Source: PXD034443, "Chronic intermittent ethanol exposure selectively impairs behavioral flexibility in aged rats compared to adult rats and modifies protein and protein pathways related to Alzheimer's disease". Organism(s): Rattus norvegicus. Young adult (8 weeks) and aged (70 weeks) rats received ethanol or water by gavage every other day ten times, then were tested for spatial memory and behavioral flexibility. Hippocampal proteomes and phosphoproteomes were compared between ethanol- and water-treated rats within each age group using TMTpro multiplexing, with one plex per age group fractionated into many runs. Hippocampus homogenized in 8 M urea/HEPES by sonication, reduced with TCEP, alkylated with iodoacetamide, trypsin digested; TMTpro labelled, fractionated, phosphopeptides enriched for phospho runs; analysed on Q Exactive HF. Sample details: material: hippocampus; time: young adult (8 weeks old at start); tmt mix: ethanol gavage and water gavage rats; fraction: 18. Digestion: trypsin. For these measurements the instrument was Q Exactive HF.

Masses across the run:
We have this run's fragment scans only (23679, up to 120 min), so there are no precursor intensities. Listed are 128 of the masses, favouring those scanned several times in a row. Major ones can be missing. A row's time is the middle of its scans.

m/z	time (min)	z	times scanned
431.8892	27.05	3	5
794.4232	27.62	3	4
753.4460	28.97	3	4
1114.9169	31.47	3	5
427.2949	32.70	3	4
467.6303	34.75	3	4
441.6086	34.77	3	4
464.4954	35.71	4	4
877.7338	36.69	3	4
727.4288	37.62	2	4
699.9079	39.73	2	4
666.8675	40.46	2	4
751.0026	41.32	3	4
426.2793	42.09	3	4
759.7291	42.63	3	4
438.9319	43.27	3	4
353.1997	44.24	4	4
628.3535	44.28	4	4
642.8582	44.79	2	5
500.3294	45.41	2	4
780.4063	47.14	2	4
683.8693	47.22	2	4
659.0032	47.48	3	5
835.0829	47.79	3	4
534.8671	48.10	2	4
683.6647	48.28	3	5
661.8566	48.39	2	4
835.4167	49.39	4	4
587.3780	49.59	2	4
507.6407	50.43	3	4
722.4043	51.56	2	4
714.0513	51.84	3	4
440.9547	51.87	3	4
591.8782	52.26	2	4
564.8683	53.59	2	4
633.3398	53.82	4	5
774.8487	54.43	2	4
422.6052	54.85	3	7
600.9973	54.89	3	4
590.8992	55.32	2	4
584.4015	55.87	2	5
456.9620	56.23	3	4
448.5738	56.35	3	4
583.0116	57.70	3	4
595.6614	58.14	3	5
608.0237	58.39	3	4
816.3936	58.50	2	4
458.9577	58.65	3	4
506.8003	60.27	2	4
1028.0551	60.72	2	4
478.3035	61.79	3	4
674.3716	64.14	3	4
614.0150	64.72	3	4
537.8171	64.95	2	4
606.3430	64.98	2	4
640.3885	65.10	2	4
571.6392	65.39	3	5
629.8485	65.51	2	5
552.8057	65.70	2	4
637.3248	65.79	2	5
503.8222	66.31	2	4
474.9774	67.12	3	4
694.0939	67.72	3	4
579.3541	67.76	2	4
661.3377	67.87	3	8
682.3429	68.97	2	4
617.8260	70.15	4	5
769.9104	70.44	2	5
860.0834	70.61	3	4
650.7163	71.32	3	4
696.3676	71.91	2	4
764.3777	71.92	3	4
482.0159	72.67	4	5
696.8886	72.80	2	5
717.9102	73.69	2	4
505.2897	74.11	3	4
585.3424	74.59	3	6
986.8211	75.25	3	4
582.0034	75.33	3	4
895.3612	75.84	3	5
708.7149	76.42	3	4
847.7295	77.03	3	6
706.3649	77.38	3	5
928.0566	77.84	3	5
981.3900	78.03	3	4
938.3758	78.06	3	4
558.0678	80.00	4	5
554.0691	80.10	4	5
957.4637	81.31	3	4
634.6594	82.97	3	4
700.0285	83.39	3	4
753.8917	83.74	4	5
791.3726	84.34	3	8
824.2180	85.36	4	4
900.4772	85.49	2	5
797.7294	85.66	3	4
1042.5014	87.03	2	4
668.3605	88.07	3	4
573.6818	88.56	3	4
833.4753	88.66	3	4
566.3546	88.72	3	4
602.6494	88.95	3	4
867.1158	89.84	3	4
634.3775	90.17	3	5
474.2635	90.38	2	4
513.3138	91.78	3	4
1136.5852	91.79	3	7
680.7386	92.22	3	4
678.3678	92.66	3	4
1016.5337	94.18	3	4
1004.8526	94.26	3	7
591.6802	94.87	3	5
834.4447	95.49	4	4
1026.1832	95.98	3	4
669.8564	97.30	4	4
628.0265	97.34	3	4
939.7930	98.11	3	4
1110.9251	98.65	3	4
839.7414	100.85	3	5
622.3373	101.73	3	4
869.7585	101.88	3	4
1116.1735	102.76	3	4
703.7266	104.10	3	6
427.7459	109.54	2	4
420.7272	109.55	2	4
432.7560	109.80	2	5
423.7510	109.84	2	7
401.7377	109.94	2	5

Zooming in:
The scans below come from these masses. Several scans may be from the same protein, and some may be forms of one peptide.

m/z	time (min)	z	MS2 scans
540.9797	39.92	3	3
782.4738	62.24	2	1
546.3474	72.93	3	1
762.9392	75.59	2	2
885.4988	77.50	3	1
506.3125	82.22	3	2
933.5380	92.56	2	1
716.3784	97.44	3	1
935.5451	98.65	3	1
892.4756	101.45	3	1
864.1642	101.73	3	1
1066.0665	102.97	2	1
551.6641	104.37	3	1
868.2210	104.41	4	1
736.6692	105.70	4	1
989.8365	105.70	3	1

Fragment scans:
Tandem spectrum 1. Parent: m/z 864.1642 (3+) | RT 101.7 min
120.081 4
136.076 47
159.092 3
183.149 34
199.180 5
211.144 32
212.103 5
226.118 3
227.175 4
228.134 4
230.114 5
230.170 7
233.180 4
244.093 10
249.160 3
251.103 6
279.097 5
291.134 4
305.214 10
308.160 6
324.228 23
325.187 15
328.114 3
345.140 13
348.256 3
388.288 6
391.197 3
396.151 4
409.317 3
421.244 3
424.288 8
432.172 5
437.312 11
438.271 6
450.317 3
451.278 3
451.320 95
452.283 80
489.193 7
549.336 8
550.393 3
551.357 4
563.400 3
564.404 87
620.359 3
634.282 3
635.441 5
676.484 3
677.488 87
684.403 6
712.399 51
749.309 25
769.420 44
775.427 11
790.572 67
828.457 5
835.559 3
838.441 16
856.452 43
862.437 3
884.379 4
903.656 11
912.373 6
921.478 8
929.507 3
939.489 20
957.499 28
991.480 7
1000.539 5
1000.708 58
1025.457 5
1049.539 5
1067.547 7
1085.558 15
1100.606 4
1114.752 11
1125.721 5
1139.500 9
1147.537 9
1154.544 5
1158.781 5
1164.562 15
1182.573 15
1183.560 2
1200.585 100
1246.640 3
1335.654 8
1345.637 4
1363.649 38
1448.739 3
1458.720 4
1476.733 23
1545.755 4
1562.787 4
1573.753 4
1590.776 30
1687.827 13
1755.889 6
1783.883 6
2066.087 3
Sequence: [TMTpro]-FPYGSTQDYLNPIILIK[TMTpro], probability 0.99
Protein: Sacsin (Sacs, D4A1D3)
Annotation: 1200.585 is b8 | 451.320 is y1 | 677.488 is y3 | 564.404 is y2 | 452.283 is b1 | 790.572 is y4 | 1000.708 is y6 | 712.399 is b3 | 136.076 is imm Y | 769.420 is b4 | 856.452 is b5 | 1363.649 is b9 | 183.149 is internal-PI-CO | 211.144 is internal-PI | 1590.776 is b11 | 957.499 is b6 | 1476.733 is b10 | 324.228 is internal-PII | 939.489 is b6-H2O | 838.441 is b5-H2O | 1085.558 is b7 | 325.187 is internal-LNP | 1182.573 is b8-H2O | 345.140 is internal-TQD | 1687.827 is b12 | 437.312 is internal-PIIL | 903.656 is y5 | 1114.752 is y7 | 244.093 is internal-QD | 305.214 is intact tag | 424.288 is a1 | 1335.654 is a9 | 549.336 is b2 | 1067.547 is b7-H2O | 438.271 is internal-LNPI | 251.103 is internal-DY-CO | 1783.883 is b13-NH3 | 684.403 is a3 | 212.103 is internal-NP | 279.097 is internal-DY | 230.114 is internal-TQ | 199.180 is internal-II-CO | 432.172 is internal-STQD | 828.457 is a5 | 120.081 is imm F | 227.175 is internal-II | 1573.753 is b11-NH3 | 228.134 is internal-LN | 1345.637 is b9-H2O | 1562.787 is a11 | 1458.720 is b10-H2O | 634.282 is internal-PYGSTQ | 391.197 is internal-YLN | 1448.739 is a10 | 929.507 is a6 | 550.393 is internal-PIILI | 1183.560 is b8-NH3
Likely co-fragmented peptide: [TMTpro]-INQDPQVM[Oxidation]LAPLISIALK[TMTpro], charge 3, m/z 863.52; its peaks: 635.441 is y3 | 775.427 is b4 | 835.559 is y5 | 1000.539 is b6 | 1158.781 is y8 | 1246.640 is b8

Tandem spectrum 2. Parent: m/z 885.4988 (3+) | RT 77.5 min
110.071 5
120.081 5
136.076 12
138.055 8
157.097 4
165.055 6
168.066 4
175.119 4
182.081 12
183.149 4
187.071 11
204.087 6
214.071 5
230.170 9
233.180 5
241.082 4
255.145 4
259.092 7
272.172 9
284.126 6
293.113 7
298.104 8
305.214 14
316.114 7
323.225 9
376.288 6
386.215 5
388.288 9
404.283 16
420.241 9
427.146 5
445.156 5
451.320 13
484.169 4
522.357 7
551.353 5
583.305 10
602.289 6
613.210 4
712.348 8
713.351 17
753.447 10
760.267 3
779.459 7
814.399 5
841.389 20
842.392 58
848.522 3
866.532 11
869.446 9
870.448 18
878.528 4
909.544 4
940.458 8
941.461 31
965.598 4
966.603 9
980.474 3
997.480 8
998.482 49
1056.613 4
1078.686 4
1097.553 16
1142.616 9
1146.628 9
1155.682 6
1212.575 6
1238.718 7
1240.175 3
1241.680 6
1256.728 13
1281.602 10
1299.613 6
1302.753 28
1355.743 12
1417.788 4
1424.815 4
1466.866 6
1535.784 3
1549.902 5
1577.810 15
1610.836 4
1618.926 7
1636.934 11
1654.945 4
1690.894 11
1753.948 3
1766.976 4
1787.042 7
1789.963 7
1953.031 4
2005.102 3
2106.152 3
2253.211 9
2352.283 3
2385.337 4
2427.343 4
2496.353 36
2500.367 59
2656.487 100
Sequence: [TMTpro]-VFTTLVLC[Carbamidomethyl]DK[TMTpro]PAVSENPR, probability 0.90
Protein: SKI2 subunit of superkiller complex (Skic2, A0ABK0KVJ4)
Annotation: 404.283 is b1 | 305.214 is intact tag | 866.532 is b5 | 753.447 is b4 | 869.446 is y8 | 272.172 is y2 | 1238.718 is b8 | 602.289 is y5 | 376.288 is a1 | 386.215 is y3 | 551.353 is b2 | 120.081 is imm F | 1078.686 is b7 | 175.119 is y1 | 965.598 is b6 | 255.145 is y2-NH3 | 848.522 is b5-H2O

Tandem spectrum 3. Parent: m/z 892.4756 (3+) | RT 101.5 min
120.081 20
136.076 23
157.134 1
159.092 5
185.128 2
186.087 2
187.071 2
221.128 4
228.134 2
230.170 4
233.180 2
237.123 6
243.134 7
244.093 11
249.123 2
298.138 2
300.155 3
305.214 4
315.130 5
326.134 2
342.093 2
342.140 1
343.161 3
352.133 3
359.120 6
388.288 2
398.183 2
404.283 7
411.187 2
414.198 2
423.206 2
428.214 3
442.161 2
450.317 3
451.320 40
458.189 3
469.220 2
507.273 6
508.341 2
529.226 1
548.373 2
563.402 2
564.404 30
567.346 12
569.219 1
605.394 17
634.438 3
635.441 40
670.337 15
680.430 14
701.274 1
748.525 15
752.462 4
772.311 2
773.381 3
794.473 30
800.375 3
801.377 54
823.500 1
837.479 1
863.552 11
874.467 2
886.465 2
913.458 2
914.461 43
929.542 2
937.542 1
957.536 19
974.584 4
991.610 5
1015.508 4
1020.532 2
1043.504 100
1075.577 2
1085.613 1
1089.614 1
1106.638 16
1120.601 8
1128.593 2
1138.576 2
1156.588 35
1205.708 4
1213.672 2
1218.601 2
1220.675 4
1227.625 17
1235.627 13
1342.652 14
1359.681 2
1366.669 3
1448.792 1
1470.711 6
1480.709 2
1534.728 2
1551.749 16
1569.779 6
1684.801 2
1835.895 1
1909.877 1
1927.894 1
Sequence: [TMTpro]-SDYMLEIADQVDQDIALK[TMTpro], probability 0.99
Protein: Focal adhesion kinase 1 (Ptk2, O35346)
Annotation: 1043.504 is b6 | 801.377 is b4 | 914.461 is b5 | 635.441 is y3 | 451.320 is y1 | 1156.588 is b7 | 564.404 is y2 | 136.076 is imm Y | 1227.625 is b8 | 1106.638 is y7 | 748.525 is y4 | 670.337 is b3 | 1342.652 is b9 | 863.552 is y5 | 244.093 is internal-DQ | 243.134 is internal-LE | 507.273 is b2 | 1569.779 is b11 | 1470.711 is b10 | 359.120 is internal-DQD | 315.130 is internal-ADQ | 991.610 is y6 | 305.214 is intact tag | 974.584 is y6-NH3 | 1015.508 is a6 | 1205.708 is y8 | 458.189 is internal-DQVD | 343.161 is internal-DQV | 300.155 is internal-IAD | 773.381 is a4 | 428.214 is internal-IADQ | 187.071 is internal-AD | 886.465 is parent-H2O³⁺ | 1128.593 is a7 | 1138.576 is b7-H2O | 185.128 is internal-IA | 228.134 is internal-QV | 1684.801 is b12 | 414.198 is internal-ADQV | 1927.894 is b14 | 1909.877 is b14-H2O | 157.134 is internal-IA-CO | 1089.614 is y7-NH3 | 1448.792 is y10

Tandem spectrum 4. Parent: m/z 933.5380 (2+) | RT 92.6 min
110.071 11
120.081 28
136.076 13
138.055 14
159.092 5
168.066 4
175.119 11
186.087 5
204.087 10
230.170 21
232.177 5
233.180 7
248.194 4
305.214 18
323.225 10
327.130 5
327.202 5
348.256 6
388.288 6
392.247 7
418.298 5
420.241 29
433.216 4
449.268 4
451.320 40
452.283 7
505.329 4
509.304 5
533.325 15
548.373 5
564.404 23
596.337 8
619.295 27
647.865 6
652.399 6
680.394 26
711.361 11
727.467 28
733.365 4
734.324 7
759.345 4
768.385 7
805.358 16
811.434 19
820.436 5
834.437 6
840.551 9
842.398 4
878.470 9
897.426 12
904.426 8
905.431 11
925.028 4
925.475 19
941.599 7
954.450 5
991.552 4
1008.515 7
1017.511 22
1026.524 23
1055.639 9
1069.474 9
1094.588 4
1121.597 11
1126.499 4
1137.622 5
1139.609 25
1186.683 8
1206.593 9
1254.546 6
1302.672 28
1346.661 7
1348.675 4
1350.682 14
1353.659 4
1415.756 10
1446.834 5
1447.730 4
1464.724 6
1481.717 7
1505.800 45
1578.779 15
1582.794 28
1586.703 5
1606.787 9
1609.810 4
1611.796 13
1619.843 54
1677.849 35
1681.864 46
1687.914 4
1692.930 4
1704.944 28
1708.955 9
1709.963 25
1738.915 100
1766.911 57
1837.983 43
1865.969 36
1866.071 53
Sequence: [TMTpro]-DLFMNTLYLK[TMTpro], probability 0.99
Protein: Sacsin (Sacs, D4A1D3)
Annotation: 1866.071 is parent | 451.320 is y1 | 420.241 is b1 | 120.081 is imm F | 1302.672 is b8 | 727.467 is y3 | 680.394 is b3 | 1139.609 is b7 | 1026.524 is b6 | 564.404 is y2 | 925.475 is b5 | 811.434 is b4 | 305.214 is intact tag | 533.325 is b2 | 136.076 is imm Y | 1121.597 is b7-H2O | 1415.756 is b9 | 1055.639 is y6 | 840.551 is y4 | 1186.683 is y7 | 392.247 is a1 | 941.599 is y5 | 1008.515 is b6-H2O | 652.399 is a3 | 1446.834 is y9 | 925.028 is parent-NH3²⁺ | 505.329 is a2

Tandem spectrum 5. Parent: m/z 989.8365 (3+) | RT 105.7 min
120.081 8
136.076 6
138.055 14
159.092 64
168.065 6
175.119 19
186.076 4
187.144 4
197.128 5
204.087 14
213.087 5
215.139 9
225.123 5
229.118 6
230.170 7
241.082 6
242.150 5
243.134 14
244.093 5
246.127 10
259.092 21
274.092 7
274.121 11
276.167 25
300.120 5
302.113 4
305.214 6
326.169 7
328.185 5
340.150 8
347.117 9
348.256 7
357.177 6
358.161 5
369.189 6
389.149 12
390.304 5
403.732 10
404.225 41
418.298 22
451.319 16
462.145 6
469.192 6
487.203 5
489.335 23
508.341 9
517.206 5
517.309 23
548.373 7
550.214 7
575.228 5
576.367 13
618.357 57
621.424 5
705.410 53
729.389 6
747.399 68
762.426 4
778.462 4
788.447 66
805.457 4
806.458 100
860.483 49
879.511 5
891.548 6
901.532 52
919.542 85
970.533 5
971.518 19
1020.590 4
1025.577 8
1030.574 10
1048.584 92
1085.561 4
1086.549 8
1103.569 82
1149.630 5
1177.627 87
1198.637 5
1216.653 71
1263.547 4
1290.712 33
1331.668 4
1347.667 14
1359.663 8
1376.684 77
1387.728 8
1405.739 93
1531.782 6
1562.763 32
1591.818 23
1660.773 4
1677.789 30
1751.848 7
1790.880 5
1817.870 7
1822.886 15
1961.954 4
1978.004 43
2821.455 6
Sequence: [TMTpro]-LASETLEELDWC[Carbamidomethyl]LDQLETLQTR, probability 0.99
Protein: 3',5'-cyclic-AMP phosphodiesterase 4D (Pde4d, P14270)
Annotation: 806.458 is b5 | 1405.739 is b10 | 1048.584 is b7 | 1177.627 is b8 | 919.542 is b6 | 1103.569 is y9 | 1376.684 is y11 | 1216.653 is y10 | 747.399 is y6 | 788.447 is b5-H2O | 159.092 is imm W | 618.357 is y5 | 705.410 is b4 | 901.532 is b6-H2O | 860.483 is y7 | 404.225 is y3 | 1290.712 is b9 | 1562.763 is y12 | 1677.789 is y13 | 276.167 is y2 | 1591.818 is b11 | 517.309 is y4 | 489.335 is b2 | 418.298 is b1 | 259.092 is internal-EE | 971.518 is y8-NH3 | 175.119 is y1 | 243.134 is internal-LE | 576.367 is b3 | 389.149 is internal-C[Carbamidomethyl]LD | 274.121 is internal-C[Carbamidomethyl]L | 246.127 is internal-C[Carbamidomethyl]L-CO | 1030.574 is b7-H2O | 215.139 is internal-TL | 347.117 is internal-WC[Carbamidomethyl] | 1086.549 is y9-NH3 | 340.150 is internal-ELD-H2O | 1359.663 is y11-NH3 | 1387.728 is b10-H2O | 548.373 is a3 | 1751.848 is b12 | 305.214 is intact tag | 462.145 is internal-DWC[Carbamidomethyl] | 729.389 is y6-H2O | 241.082 is internal-EE-H2O | 357.177 is internal-LDQ | 229.118 is internal-LD | 891.548 is a6 | 1790.880 is y14 | 244.093 is internal-DQ | 970.533 is y8-H2O | 197.128 is internal-TL-H2O | 517.206 is internal-C[Carbamidomethyl]LDQ | 1149.630 is a8 | 242.150 is internal-QL | 1198.637 is y10-H2O | 358.161 is internal-ELD | 390.304 is a1 | 487.203 is internal-EELD | 575.228 is internal-LDWC[Carbamidomethyl] | 225.123 is internal-LE-H2O | 1020.590 is a7 | 302.113 is internal-DW | 1660.773 is y13-NH3 | 778.462 is a5 | 1085.561 is y9-H2O | 187.144 is internal-TL-CO | 1961.954 is b14-H2O

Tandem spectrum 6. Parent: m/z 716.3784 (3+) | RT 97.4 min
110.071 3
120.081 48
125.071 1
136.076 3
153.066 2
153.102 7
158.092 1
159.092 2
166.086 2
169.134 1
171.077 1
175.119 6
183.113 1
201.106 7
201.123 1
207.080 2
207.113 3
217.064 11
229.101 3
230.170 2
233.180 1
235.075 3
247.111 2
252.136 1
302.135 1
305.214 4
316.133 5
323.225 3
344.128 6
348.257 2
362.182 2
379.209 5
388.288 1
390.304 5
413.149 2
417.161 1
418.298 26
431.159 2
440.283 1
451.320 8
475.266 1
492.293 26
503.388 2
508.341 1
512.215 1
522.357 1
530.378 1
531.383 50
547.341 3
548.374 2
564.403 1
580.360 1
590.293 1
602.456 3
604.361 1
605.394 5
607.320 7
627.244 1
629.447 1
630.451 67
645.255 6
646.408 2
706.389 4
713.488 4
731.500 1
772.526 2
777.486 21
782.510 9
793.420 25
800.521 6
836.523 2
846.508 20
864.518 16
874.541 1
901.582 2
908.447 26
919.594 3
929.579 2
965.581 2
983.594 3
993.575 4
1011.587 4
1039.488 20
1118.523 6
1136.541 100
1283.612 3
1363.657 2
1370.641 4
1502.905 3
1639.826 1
Sequence: [TMTpro]-IIVM[Oxidation]SFPMDSVDIGFR, probability 0.99
Protein: Auxilin (Dnajc6, A0A8I6AMT9)
Annotation: 1136.541 is y10 | 630.451 is b3 | 531.383 is b2 | 120.081 is imm F | 418.298 is b1 | 492.293 is y4 | 908.447 is y8 | 793.420 is y7 | 777.486 is b4 | 846.508 is b5-H2O | 1039.488 is y9 | 864.518 is b5 | 217.064 is internal-M[Oxidation]S-H2O | 201.106 is internal-PM-CO | 607.320 is y5 | 175.119 is y1 | 344.128 is internal-PMD | 800.521 is b5-CH4SO | 1118.523 is y10-H2O | 645.255 is internal-PMDSVD | 390.304 is a1 | 379.209 is y3 | 305.214 is intact tag | 706.389 is y6 | 713.488 is b4-CH4SO | 1370.641 is y12 | 1011.587 is b6 | 993.575 is b6-H2O | 983.594 is a6 | 602.456 is a3 | 229.101 is internal-PM | 235.075 is internal-M[Oxidation]S | 1283.612 is y11 | 431.159 is internal-PMDS | 836.523 is a5 | 362.182 is y3-NH3 | 503.388 is a2 | 247.111 is internal-VM[Oxidation] | 207.080 is internal-M[Oxidation]S-CO | 475.266 is y4-NH3 | 417.161 is internal-DSVD | 158.092 is y1-NH3 | 590.293 is y5-NH3 | 302.135 is internal-DSV

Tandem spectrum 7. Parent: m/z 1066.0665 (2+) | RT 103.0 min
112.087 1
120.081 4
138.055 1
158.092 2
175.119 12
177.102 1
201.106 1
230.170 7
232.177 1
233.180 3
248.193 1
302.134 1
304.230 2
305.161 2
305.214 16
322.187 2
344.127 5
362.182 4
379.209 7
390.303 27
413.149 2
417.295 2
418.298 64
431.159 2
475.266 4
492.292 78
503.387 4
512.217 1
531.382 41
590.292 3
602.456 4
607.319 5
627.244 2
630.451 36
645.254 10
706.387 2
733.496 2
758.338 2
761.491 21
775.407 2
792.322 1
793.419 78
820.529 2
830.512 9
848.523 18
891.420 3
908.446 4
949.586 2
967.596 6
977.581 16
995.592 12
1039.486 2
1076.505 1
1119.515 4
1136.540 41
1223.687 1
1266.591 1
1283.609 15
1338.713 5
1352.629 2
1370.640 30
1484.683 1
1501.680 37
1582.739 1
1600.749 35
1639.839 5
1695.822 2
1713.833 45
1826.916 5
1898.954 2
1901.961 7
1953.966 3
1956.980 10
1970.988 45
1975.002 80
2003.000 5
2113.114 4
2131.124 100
Relative to scan 6, the neutral mass is about 15.99 Da lighter. Recurring here: that scan's y5, y6, y7, y8, y9, y10, y11 and y12. Moved by the same mass: that scan's b4 to 761.491, b5 to 848.523, b6 to 995.592.
Sequence: [TMTpro]-IIVMSFPMDSVDIGFR, probability 0.99
Protein: Auxilin (Dnajc6, A0A8I6AMT9)
Annotation: 2131.124 is parent | 492.292 is y4 | 793.419 is y7 | 418.298 is b1 | 1713.833 is y15 | 1136.540 is y10 | 531.382 is b2 | 1501.680 is y13 | 630.451 is b3 | 1600.749 is y14 | 1370.640 is y12 | 390.303 is a1 | 761.491 is b4 | 848.523 is b5 | 305.214 is intact tag | 977.581 is b6-H2O | 1283.609 is y11 | 995.592 is b6 | 175.119 is y1 | 645.254 is internal-PMDSVD | 830.512 is b5-H2O | 379.209 is y3 | 967.596 is a6 | 607.319 is y5 | 1338.713 is b9 | 344.127 is internal-PMD | 1639.839 is b12 | 908.446 is y8 | 503.387 is a2 | 120.081 is imm F | 602.456 is a3 | 1119.515 is y10-NH3 | 362.182 is y3-NH3 | 475.266 is y4-NH3 | 590.292 is y5-NH3 | 891.420 is y8-NH3 | 706.387 is y6 | 158.092 is y1-NH3 | 1039.486 is y9 | 775.407 is y7-H2O | 733.496 is a4 | 305.161 is y2-NH3 | 1352.629 is y12-H2O | 820.529 is a5 | 1695.822 is y15-H2O | 431.159 is internal-PMDS | 322.187 is y2 | 1582.739 is y14-H2O | 1266.591 is y11-NH3 | 302.134 is internal-DSV | 112.087 is imm R-NH3 | 1223.687 is b8

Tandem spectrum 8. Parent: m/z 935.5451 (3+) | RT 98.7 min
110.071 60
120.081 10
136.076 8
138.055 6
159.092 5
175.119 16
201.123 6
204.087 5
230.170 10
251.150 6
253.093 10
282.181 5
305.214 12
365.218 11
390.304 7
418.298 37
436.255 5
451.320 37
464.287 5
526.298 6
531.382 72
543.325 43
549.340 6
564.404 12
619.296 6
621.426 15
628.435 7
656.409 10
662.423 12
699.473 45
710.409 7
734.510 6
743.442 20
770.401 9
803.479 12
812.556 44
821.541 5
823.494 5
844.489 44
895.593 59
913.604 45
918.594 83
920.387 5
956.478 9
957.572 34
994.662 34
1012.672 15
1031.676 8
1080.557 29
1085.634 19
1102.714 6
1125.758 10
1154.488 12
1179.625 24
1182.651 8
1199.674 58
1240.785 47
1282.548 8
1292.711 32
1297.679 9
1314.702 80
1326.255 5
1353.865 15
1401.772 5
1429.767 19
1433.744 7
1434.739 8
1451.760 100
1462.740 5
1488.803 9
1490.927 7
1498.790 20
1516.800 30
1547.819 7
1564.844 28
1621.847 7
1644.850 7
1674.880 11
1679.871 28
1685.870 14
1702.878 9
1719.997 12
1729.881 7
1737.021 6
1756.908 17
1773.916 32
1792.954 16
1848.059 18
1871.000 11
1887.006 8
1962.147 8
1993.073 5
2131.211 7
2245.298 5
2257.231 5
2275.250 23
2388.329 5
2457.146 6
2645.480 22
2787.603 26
Sequence: [TMTpro]-LLPALTVLDIHDNQLTSLPSAIR, probability 0.99
Protein: Leucine rich repeat containing 40 (Lrrc40, A0A8I6GL58)
Annotation: 1451.760 is y13 | 1314.702 is y12 | 531.382 is b2 | 110.071 is imm H | 895.593 is b6-H2O | 1199.674 is y11 | 1240.785 is b9 | 699.473 is b4 | 913.604 is b6 | 844.489 is y8 | 812.556 is b5 | 543.325 is y5 | 418.298 is b1 | 994.662 is b7-H2O | 957.572 is y9 | 1564.844 is y14 | 1679.871 is y15 | 743.442 is y7 | 1085.634 is y10 | 1848.059 is b14 | 1792.954 is y16 | 175.119 is y1 | 1012.672 is b7 | 1353.865 is b10 | 803.479 is b12²⁺ | 305.214 is intact tag | 1719.997 is b13 | 656.409 is y6 | 1125.758 is b8 | 253.093 is internal-HD | 1297.679 is y12-NH3 | 1434.739 is y13-NH3 | 1182.651 is y11-NH3 | 1490.927 is b11 | 2131.211 is b17-H2O | 390.304 is a1 | 1433.744 is y13-H2O | 628.435 is b3 | 1547.819 is y14-NH3 | 251.150 is internal-IH | 526.298 is y5-NH3 | 201.123 is internal-TV | 2257.231 is y21-NH3 | 282.181 is internal-LPA | 1993.073 is y18

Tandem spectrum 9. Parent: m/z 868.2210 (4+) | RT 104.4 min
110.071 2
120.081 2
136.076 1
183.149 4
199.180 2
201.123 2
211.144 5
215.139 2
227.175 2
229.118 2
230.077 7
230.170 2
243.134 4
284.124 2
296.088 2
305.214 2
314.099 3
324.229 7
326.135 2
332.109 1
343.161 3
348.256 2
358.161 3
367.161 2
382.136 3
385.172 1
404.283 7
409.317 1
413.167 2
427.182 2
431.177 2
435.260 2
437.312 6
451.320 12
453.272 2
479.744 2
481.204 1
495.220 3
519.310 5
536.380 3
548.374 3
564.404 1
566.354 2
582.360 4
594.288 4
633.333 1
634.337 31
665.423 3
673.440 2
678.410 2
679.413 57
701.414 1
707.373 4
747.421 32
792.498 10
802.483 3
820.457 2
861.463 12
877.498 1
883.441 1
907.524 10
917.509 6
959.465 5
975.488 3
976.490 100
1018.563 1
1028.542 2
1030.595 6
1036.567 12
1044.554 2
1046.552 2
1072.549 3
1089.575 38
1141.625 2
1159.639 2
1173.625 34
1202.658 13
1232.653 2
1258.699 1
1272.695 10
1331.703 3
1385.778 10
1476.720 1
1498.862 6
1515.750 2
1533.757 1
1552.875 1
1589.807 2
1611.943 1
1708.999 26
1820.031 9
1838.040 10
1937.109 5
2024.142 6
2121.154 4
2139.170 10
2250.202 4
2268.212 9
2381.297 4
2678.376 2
Sequence: [TMTpro]-VDDLNDLLEDSVEPIILVHEDIPMK[TMTpro], probability 0.99
Protein: Sacsin (Sacs, D4A1D3)
Annotation: 976.490 is b6 | 679.413 is y3 | 1089.575 is b7 | 1173.625 is y7 | 747.421 is b4 | 634.337 is b3 | 1708.999 is y12 | 1202.658 is b8 | 861.463 is b5 | 1036.567 is y6 | 451.320 is y1 | 1272.695 is y8 | 1838.040 is y13 | 792.498 is y4 | 1385.778 is y9 | 2139.170 is y16 | 907.524 is y5 | 1820.031 is y13-H2O | 2268.212 is y17 | 230.077 is internal-ND | 324.229 is internal-PII | 404.283 is b1 | 2024.142 is y15 | 1498.862 is y10 | 437.312 is internal-PIIL | 211.144 is internal-PI | 519.310 is b2 | 959.465 is b6-NH3 | 1937.109 is y14 | 2381.297 is y18 | 582.360 is y2 | 243.134 is internal-LE | 2121.154 is y16-H2O | 183.149 is internal-PI-CO | 2250.202 is y17-H2O | 536.380 is internal-PIILV | 1072.549 is b7-NH3 | 1331.703 is b9 | 495.220 is internal-HEDI | 314.099 is internal-EDS-H2O | 343.161 is internal-DLN | 358.161 is internal-LED | 382.136 is internal-HED | 229.118 is internal-DL | 201.123 is internal-DL-CO | 673.440 is internal-PIILVH | 110.071 is imm H | 1515.750 is b11-H2O | 305.214 is intact tag | 227.175 is internal-LL | 215.139 is internal-LE-CO | 431.177 is internal-EDSV | 199.180 is internal-LL-CO | 2678.376 is b21 | 453.272 is internal-EPII | 332.109 is internal-EDS | 481.204 is internal-VHED | 1018.563 is y6-H2O | 1611.943 is y11 | 1533.757 is b11

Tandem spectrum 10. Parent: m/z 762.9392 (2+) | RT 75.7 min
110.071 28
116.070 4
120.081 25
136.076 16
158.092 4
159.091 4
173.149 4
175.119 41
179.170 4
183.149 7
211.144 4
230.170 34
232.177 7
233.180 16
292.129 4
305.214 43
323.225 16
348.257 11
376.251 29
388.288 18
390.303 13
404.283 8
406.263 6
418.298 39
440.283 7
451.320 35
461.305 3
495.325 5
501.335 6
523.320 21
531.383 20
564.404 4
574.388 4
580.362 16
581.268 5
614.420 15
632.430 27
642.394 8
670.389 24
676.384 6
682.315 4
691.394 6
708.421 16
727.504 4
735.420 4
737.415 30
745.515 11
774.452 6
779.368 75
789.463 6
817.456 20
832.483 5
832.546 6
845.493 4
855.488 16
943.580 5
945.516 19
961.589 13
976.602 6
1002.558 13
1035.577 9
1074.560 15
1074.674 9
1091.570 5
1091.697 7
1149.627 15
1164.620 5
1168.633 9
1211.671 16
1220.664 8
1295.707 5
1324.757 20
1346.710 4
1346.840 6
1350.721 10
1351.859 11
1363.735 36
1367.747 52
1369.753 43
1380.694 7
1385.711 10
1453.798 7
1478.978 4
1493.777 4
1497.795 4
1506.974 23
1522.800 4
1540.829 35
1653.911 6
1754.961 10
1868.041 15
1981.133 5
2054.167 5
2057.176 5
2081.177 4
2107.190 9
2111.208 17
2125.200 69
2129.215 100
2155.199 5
Sequence: [TMTpro]-AFFFQEK[TMTpro], probability 0.99
Protein: Pleckstrin homology domain containing A7 (Plekha7, A0A8I6A1V7)
Annotation: 305.214 is intact tag | 451.320 is y1 | 376.251 is b1 | 120.081 is imm F | 670.389 is b3 | 523.320 is b2 | 817.456 is b4 | 945.516 is b5 | 855.488 is y4 | 708.421 is y3 | 580.362 is y2 | 1149.627 is y6 | 1074.560 is b6 | 1002.558 is y5 | 348.257 is a1 | 642.394 is a3 | 789.463 is a4 | 691.394 is y3-NH3 | 495.325 is a2

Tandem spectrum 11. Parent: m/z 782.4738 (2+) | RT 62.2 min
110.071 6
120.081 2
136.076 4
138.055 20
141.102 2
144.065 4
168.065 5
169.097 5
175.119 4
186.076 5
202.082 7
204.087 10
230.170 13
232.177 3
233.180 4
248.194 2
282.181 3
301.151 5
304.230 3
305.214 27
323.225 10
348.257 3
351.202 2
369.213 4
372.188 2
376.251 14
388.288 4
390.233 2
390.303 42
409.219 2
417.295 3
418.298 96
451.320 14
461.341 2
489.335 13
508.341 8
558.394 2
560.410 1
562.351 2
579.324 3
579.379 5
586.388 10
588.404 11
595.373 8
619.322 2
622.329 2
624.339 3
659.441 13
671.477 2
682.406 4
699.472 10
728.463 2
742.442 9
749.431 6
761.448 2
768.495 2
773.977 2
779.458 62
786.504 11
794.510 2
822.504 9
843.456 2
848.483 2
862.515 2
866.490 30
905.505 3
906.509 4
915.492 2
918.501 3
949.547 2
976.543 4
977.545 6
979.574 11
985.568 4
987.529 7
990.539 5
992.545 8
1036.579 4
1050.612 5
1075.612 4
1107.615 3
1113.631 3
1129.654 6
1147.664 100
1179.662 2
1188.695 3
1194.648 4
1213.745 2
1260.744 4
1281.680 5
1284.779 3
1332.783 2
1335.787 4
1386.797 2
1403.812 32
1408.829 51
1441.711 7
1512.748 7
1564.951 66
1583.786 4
Sequence: [TMTpro]-ALVAYYQK[TMTpro], probability 0.90
Protein: Small ribosomal subunit protein uS9 (Rps16, P62250)
Annotation: 305.214 is intact tag | 451.320 is y1 | 376.251 is b1 | 489.335 is b2 | 659.441 is b4 | 588.404 is b3 | 822.504 is b5 | 742.442 is y3 | 579.379 is y2 | 985.568 is b6 | 136.076 is imm Y | 976.543 is y5 | 1075.612 is y6 | 348.257 is a1 | 905.505 is y4 | 1113.631 is b7 | 1188.695 is y7 | 794.510 is a5 | 461.341 is a2 | 562.351 is y2-NH3 | 560.410 is a3

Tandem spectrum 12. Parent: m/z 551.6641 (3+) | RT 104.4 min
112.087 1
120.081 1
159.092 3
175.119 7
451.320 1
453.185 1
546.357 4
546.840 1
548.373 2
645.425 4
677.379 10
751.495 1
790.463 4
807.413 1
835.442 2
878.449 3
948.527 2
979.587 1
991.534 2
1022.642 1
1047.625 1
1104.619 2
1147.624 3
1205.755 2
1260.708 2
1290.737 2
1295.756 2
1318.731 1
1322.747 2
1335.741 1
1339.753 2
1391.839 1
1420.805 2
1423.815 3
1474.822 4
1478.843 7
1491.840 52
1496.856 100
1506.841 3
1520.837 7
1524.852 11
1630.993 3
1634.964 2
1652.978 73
Sequence: unassigned

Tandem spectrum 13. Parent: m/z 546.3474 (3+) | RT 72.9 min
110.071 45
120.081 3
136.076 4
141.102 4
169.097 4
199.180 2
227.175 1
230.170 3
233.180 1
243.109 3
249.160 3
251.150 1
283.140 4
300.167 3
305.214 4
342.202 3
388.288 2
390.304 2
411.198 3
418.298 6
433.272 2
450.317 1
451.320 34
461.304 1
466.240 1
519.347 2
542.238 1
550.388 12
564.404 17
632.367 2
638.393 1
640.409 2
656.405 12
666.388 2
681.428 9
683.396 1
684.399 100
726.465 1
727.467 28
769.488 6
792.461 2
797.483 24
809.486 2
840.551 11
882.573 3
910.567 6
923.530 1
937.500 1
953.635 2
Sequence: [TMTpro]-LEHLIYLK[TMTpro], probability 0.99
Protein: Sacsin (Sacs, D4A1D3)
Annotation: 684.399 is b3 | 110.071 is imm H | 451.320 is y1 | 727.467 is y3 | 797.483 is b4 | 564.404 is y2 | 656.405 is a3 | 840.551 is y4 | 418.298 is b1 | 769.488 is a4 | 910.567 is b5 | 136.076 is imm Y | 305.214 is intact tag | 882.573 is a5 | 519.347 is a2 | 199.180 is internal-LI-CO | 390.304 is a1 | 666.388 is b3-H2O | 953.635 is y5 | 251.150 is internal-HL | 227.175 is internal-LI

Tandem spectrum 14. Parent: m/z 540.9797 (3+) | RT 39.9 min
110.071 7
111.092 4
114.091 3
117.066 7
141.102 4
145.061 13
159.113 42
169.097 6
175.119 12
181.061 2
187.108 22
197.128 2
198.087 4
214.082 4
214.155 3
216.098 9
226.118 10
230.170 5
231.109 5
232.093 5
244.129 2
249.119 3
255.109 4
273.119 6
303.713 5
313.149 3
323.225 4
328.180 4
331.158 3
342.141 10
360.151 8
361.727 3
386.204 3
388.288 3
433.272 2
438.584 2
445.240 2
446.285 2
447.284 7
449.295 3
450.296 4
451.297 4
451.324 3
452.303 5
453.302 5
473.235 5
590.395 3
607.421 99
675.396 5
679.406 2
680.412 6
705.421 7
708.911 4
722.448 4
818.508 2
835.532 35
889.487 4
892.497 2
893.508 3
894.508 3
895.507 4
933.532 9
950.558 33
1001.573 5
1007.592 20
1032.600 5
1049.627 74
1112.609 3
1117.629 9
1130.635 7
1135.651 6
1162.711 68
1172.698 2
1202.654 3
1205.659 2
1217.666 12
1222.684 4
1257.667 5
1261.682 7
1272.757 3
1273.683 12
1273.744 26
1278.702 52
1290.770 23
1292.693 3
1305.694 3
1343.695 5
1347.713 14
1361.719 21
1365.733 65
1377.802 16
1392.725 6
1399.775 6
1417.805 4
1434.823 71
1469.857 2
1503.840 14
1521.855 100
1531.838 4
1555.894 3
Sequence: VSGSQIVDIDK[TMTpro]R, probability 0.99
Protein: Gamma-aminobutyric acid receptor-associated protein-like 2 (Gabarapl2, P60522)
Annotation: 1521.855 is y11 | 607.421 is y2 | 1049.627 is y6 | 1434.823 is y10 | 1162.711 is y7 | 159.113 is a2 | 835.532 is y4 | 950.558 is y5 | 1273.744 is y8-NH3 | 1290.770 is y8 | 187.108 is b2 | 1377.802 is y9 | 1503.840 is y11-H2O | 145.061 is internal-SG | 175.119 is y1 | 226.118 is b3-H2O | 216.098 is internal-SQ | 933.532 is y5-NH3 | 360.151 is internal-SGSQ | 705.421 is y3-NH3 | 117.066 is internal-SG-CO | 169.097 is b2-H2O | 273.119 is internal-GSQ | 232.093 is internal-SGS | 1032.600 is y6-NH3 | 198.087 is internal-SQ-H2O | 255.109 is internal-GSQ-H2O | 214.082 is internal-SGS-H2O | 1417.805 is y10-NH3 | 722.448 is y3 | 708.911 is y10-H2O²⁺ | 590.395 is y2-NH3 | 361.727 is y3²⁺ | 386.204 is internal-GSQI | 313.149 is b4-H2O | 1272.757 is y8-H2O | 331.158 is b4 | 244.129 is b3 | 818.508 is y4-NH3

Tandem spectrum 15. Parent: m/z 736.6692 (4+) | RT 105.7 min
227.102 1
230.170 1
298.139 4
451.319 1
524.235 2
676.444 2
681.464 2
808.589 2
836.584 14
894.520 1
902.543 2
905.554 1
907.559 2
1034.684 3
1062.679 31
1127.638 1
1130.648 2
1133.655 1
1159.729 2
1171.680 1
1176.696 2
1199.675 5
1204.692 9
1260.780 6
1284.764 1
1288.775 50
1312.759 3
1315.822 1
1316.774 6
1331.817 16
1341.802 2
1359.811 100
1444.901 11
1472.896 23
Sequence: [TMTpro]-VLTSLDQYLELVGNSLPGTTSK[TMTpro], probability 0.60
Protein: Protein Niban 2 (Niban2, B4F7E8), if the peptide is right
Annotation: 894.520 is y6 | 451.319 is y1

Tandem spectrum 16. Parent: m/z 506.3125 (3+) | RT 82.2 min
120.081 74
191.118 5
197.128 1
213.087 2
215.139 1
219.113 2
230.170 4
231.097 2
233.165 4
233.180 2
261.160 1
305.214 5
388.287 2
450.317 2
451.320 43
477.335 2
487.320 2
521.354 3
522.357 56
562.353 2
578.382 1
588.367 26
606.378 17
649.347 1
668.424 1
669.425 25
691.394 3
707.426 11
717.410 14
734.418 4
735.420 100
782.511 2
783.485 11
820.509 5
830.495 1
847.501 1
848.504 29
Sequence: [TMTpro]-SLTELFAK[TMTpro], probability 0.99
Protein: CCA tRNA nucleotidyltransferase 1, mitochondrial (Trnt1, Q4VBH2)
Annotation: 735.420 is b4 | 120.081 is imm F | 522.357 is y2 | 451.320 is y1 | 848.504 is b5 | 588.367 is b3-H2O | 669.425 is y3 | 606.378 is b3 | 717.410 is b4-H2O | 707.426 is a4 | 191.118 is internal-FA-CO | 820.509 is a5 | 305.214 is intact tag | 233.165 is internal-LF-CO | 219.113 is internal-FA | 782.511 is y4 | 477.335 is a2 | 487.320 is b2-H2O | 213.087 is internal-TE-H2O | 231.097 is internal-TE | 578.382 is a3 | 261.160 is internal-LF | 830.495 is b5-H2O | 197.128 is internal-LT-H2O | 215.139 is internal-LT

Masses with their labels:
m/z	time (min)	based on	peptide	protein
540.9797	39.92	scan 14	VSGSQIVDIDK[TMTpro]R	Gabarapl2
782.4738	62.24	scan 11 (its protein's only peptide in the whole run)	[TMTpro]-ALVAYYQK[TMTpro]	Rps16 (rests on one peptide)
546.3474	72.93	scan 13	[TMTpro]-LEHLIYLK[TMTpro]	Sacs
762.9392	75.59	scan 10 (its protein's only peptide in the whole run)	[TMTpro]-AFFFQEK[TMTpro]	Plekha7 (rests on one peptide)
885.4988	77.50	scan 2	[TMTpro]-VFTTLVLC[Carbamidomethyl]DK[TMTpro]PAVSENPR	Skic2
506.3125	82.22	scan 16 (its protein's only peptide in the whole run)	[TMTpro]-SLTELFAK[TMTpro]	Trnt1 (rests on one peptide)
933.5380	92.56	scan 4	[TMTpro]-DLFMNTLYLK[TMTpro]	Sacs
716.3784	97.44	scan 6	[TMTpro]-IIVM[Oxidation]SFPMDSVDIGFR	Dnajc6
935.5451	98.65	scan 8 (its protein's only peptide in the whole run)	[TMTpro]-LLPALTVLDIHDNQLTSLPSAIR	Lrrc40 (rests on one peptide)
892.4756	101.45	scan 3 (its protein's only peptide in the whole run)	[TMTpro]-SDYMLEIADQVDQDIALK[TMTpro]	Ptk2 (rests on one peptide)
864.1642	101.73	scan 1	[TMTpro]-FPYGSTQDYLNPIILIK[TMTpro]	Sacs
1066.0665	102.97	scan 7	[TMTpro]-IIVMSFPMDSVDIGFR	Dnajc6
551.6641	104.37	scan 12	no label	-
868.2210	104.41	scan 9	[TMTpro]-VDDLNDLLEDSVEPIILVHEDIPMK[TMTpro]	Sacs
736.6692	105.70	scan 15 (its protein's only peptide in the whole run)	[TMTpro]-VLTSLDQYLELVGNSLPGTTSK[TMTpro] (uncertain)	Niban2, if the peptide is right (rests on one peptide)
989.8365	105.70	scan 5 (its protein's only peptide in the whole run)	[TMTpro]-LASETLEELDWC[Carbamidomethyl]LDQLETLQTR	Pde4d (rests on one peptide)

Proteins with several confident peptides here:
- Scans 1, 4, 9 and 13: 4 peptides of Sacsin (Sacs, D4A1D3). These scans cover residues 1415-1439, 2141-2157, 3196-3205 and 3504-3511 of its 4590 residues.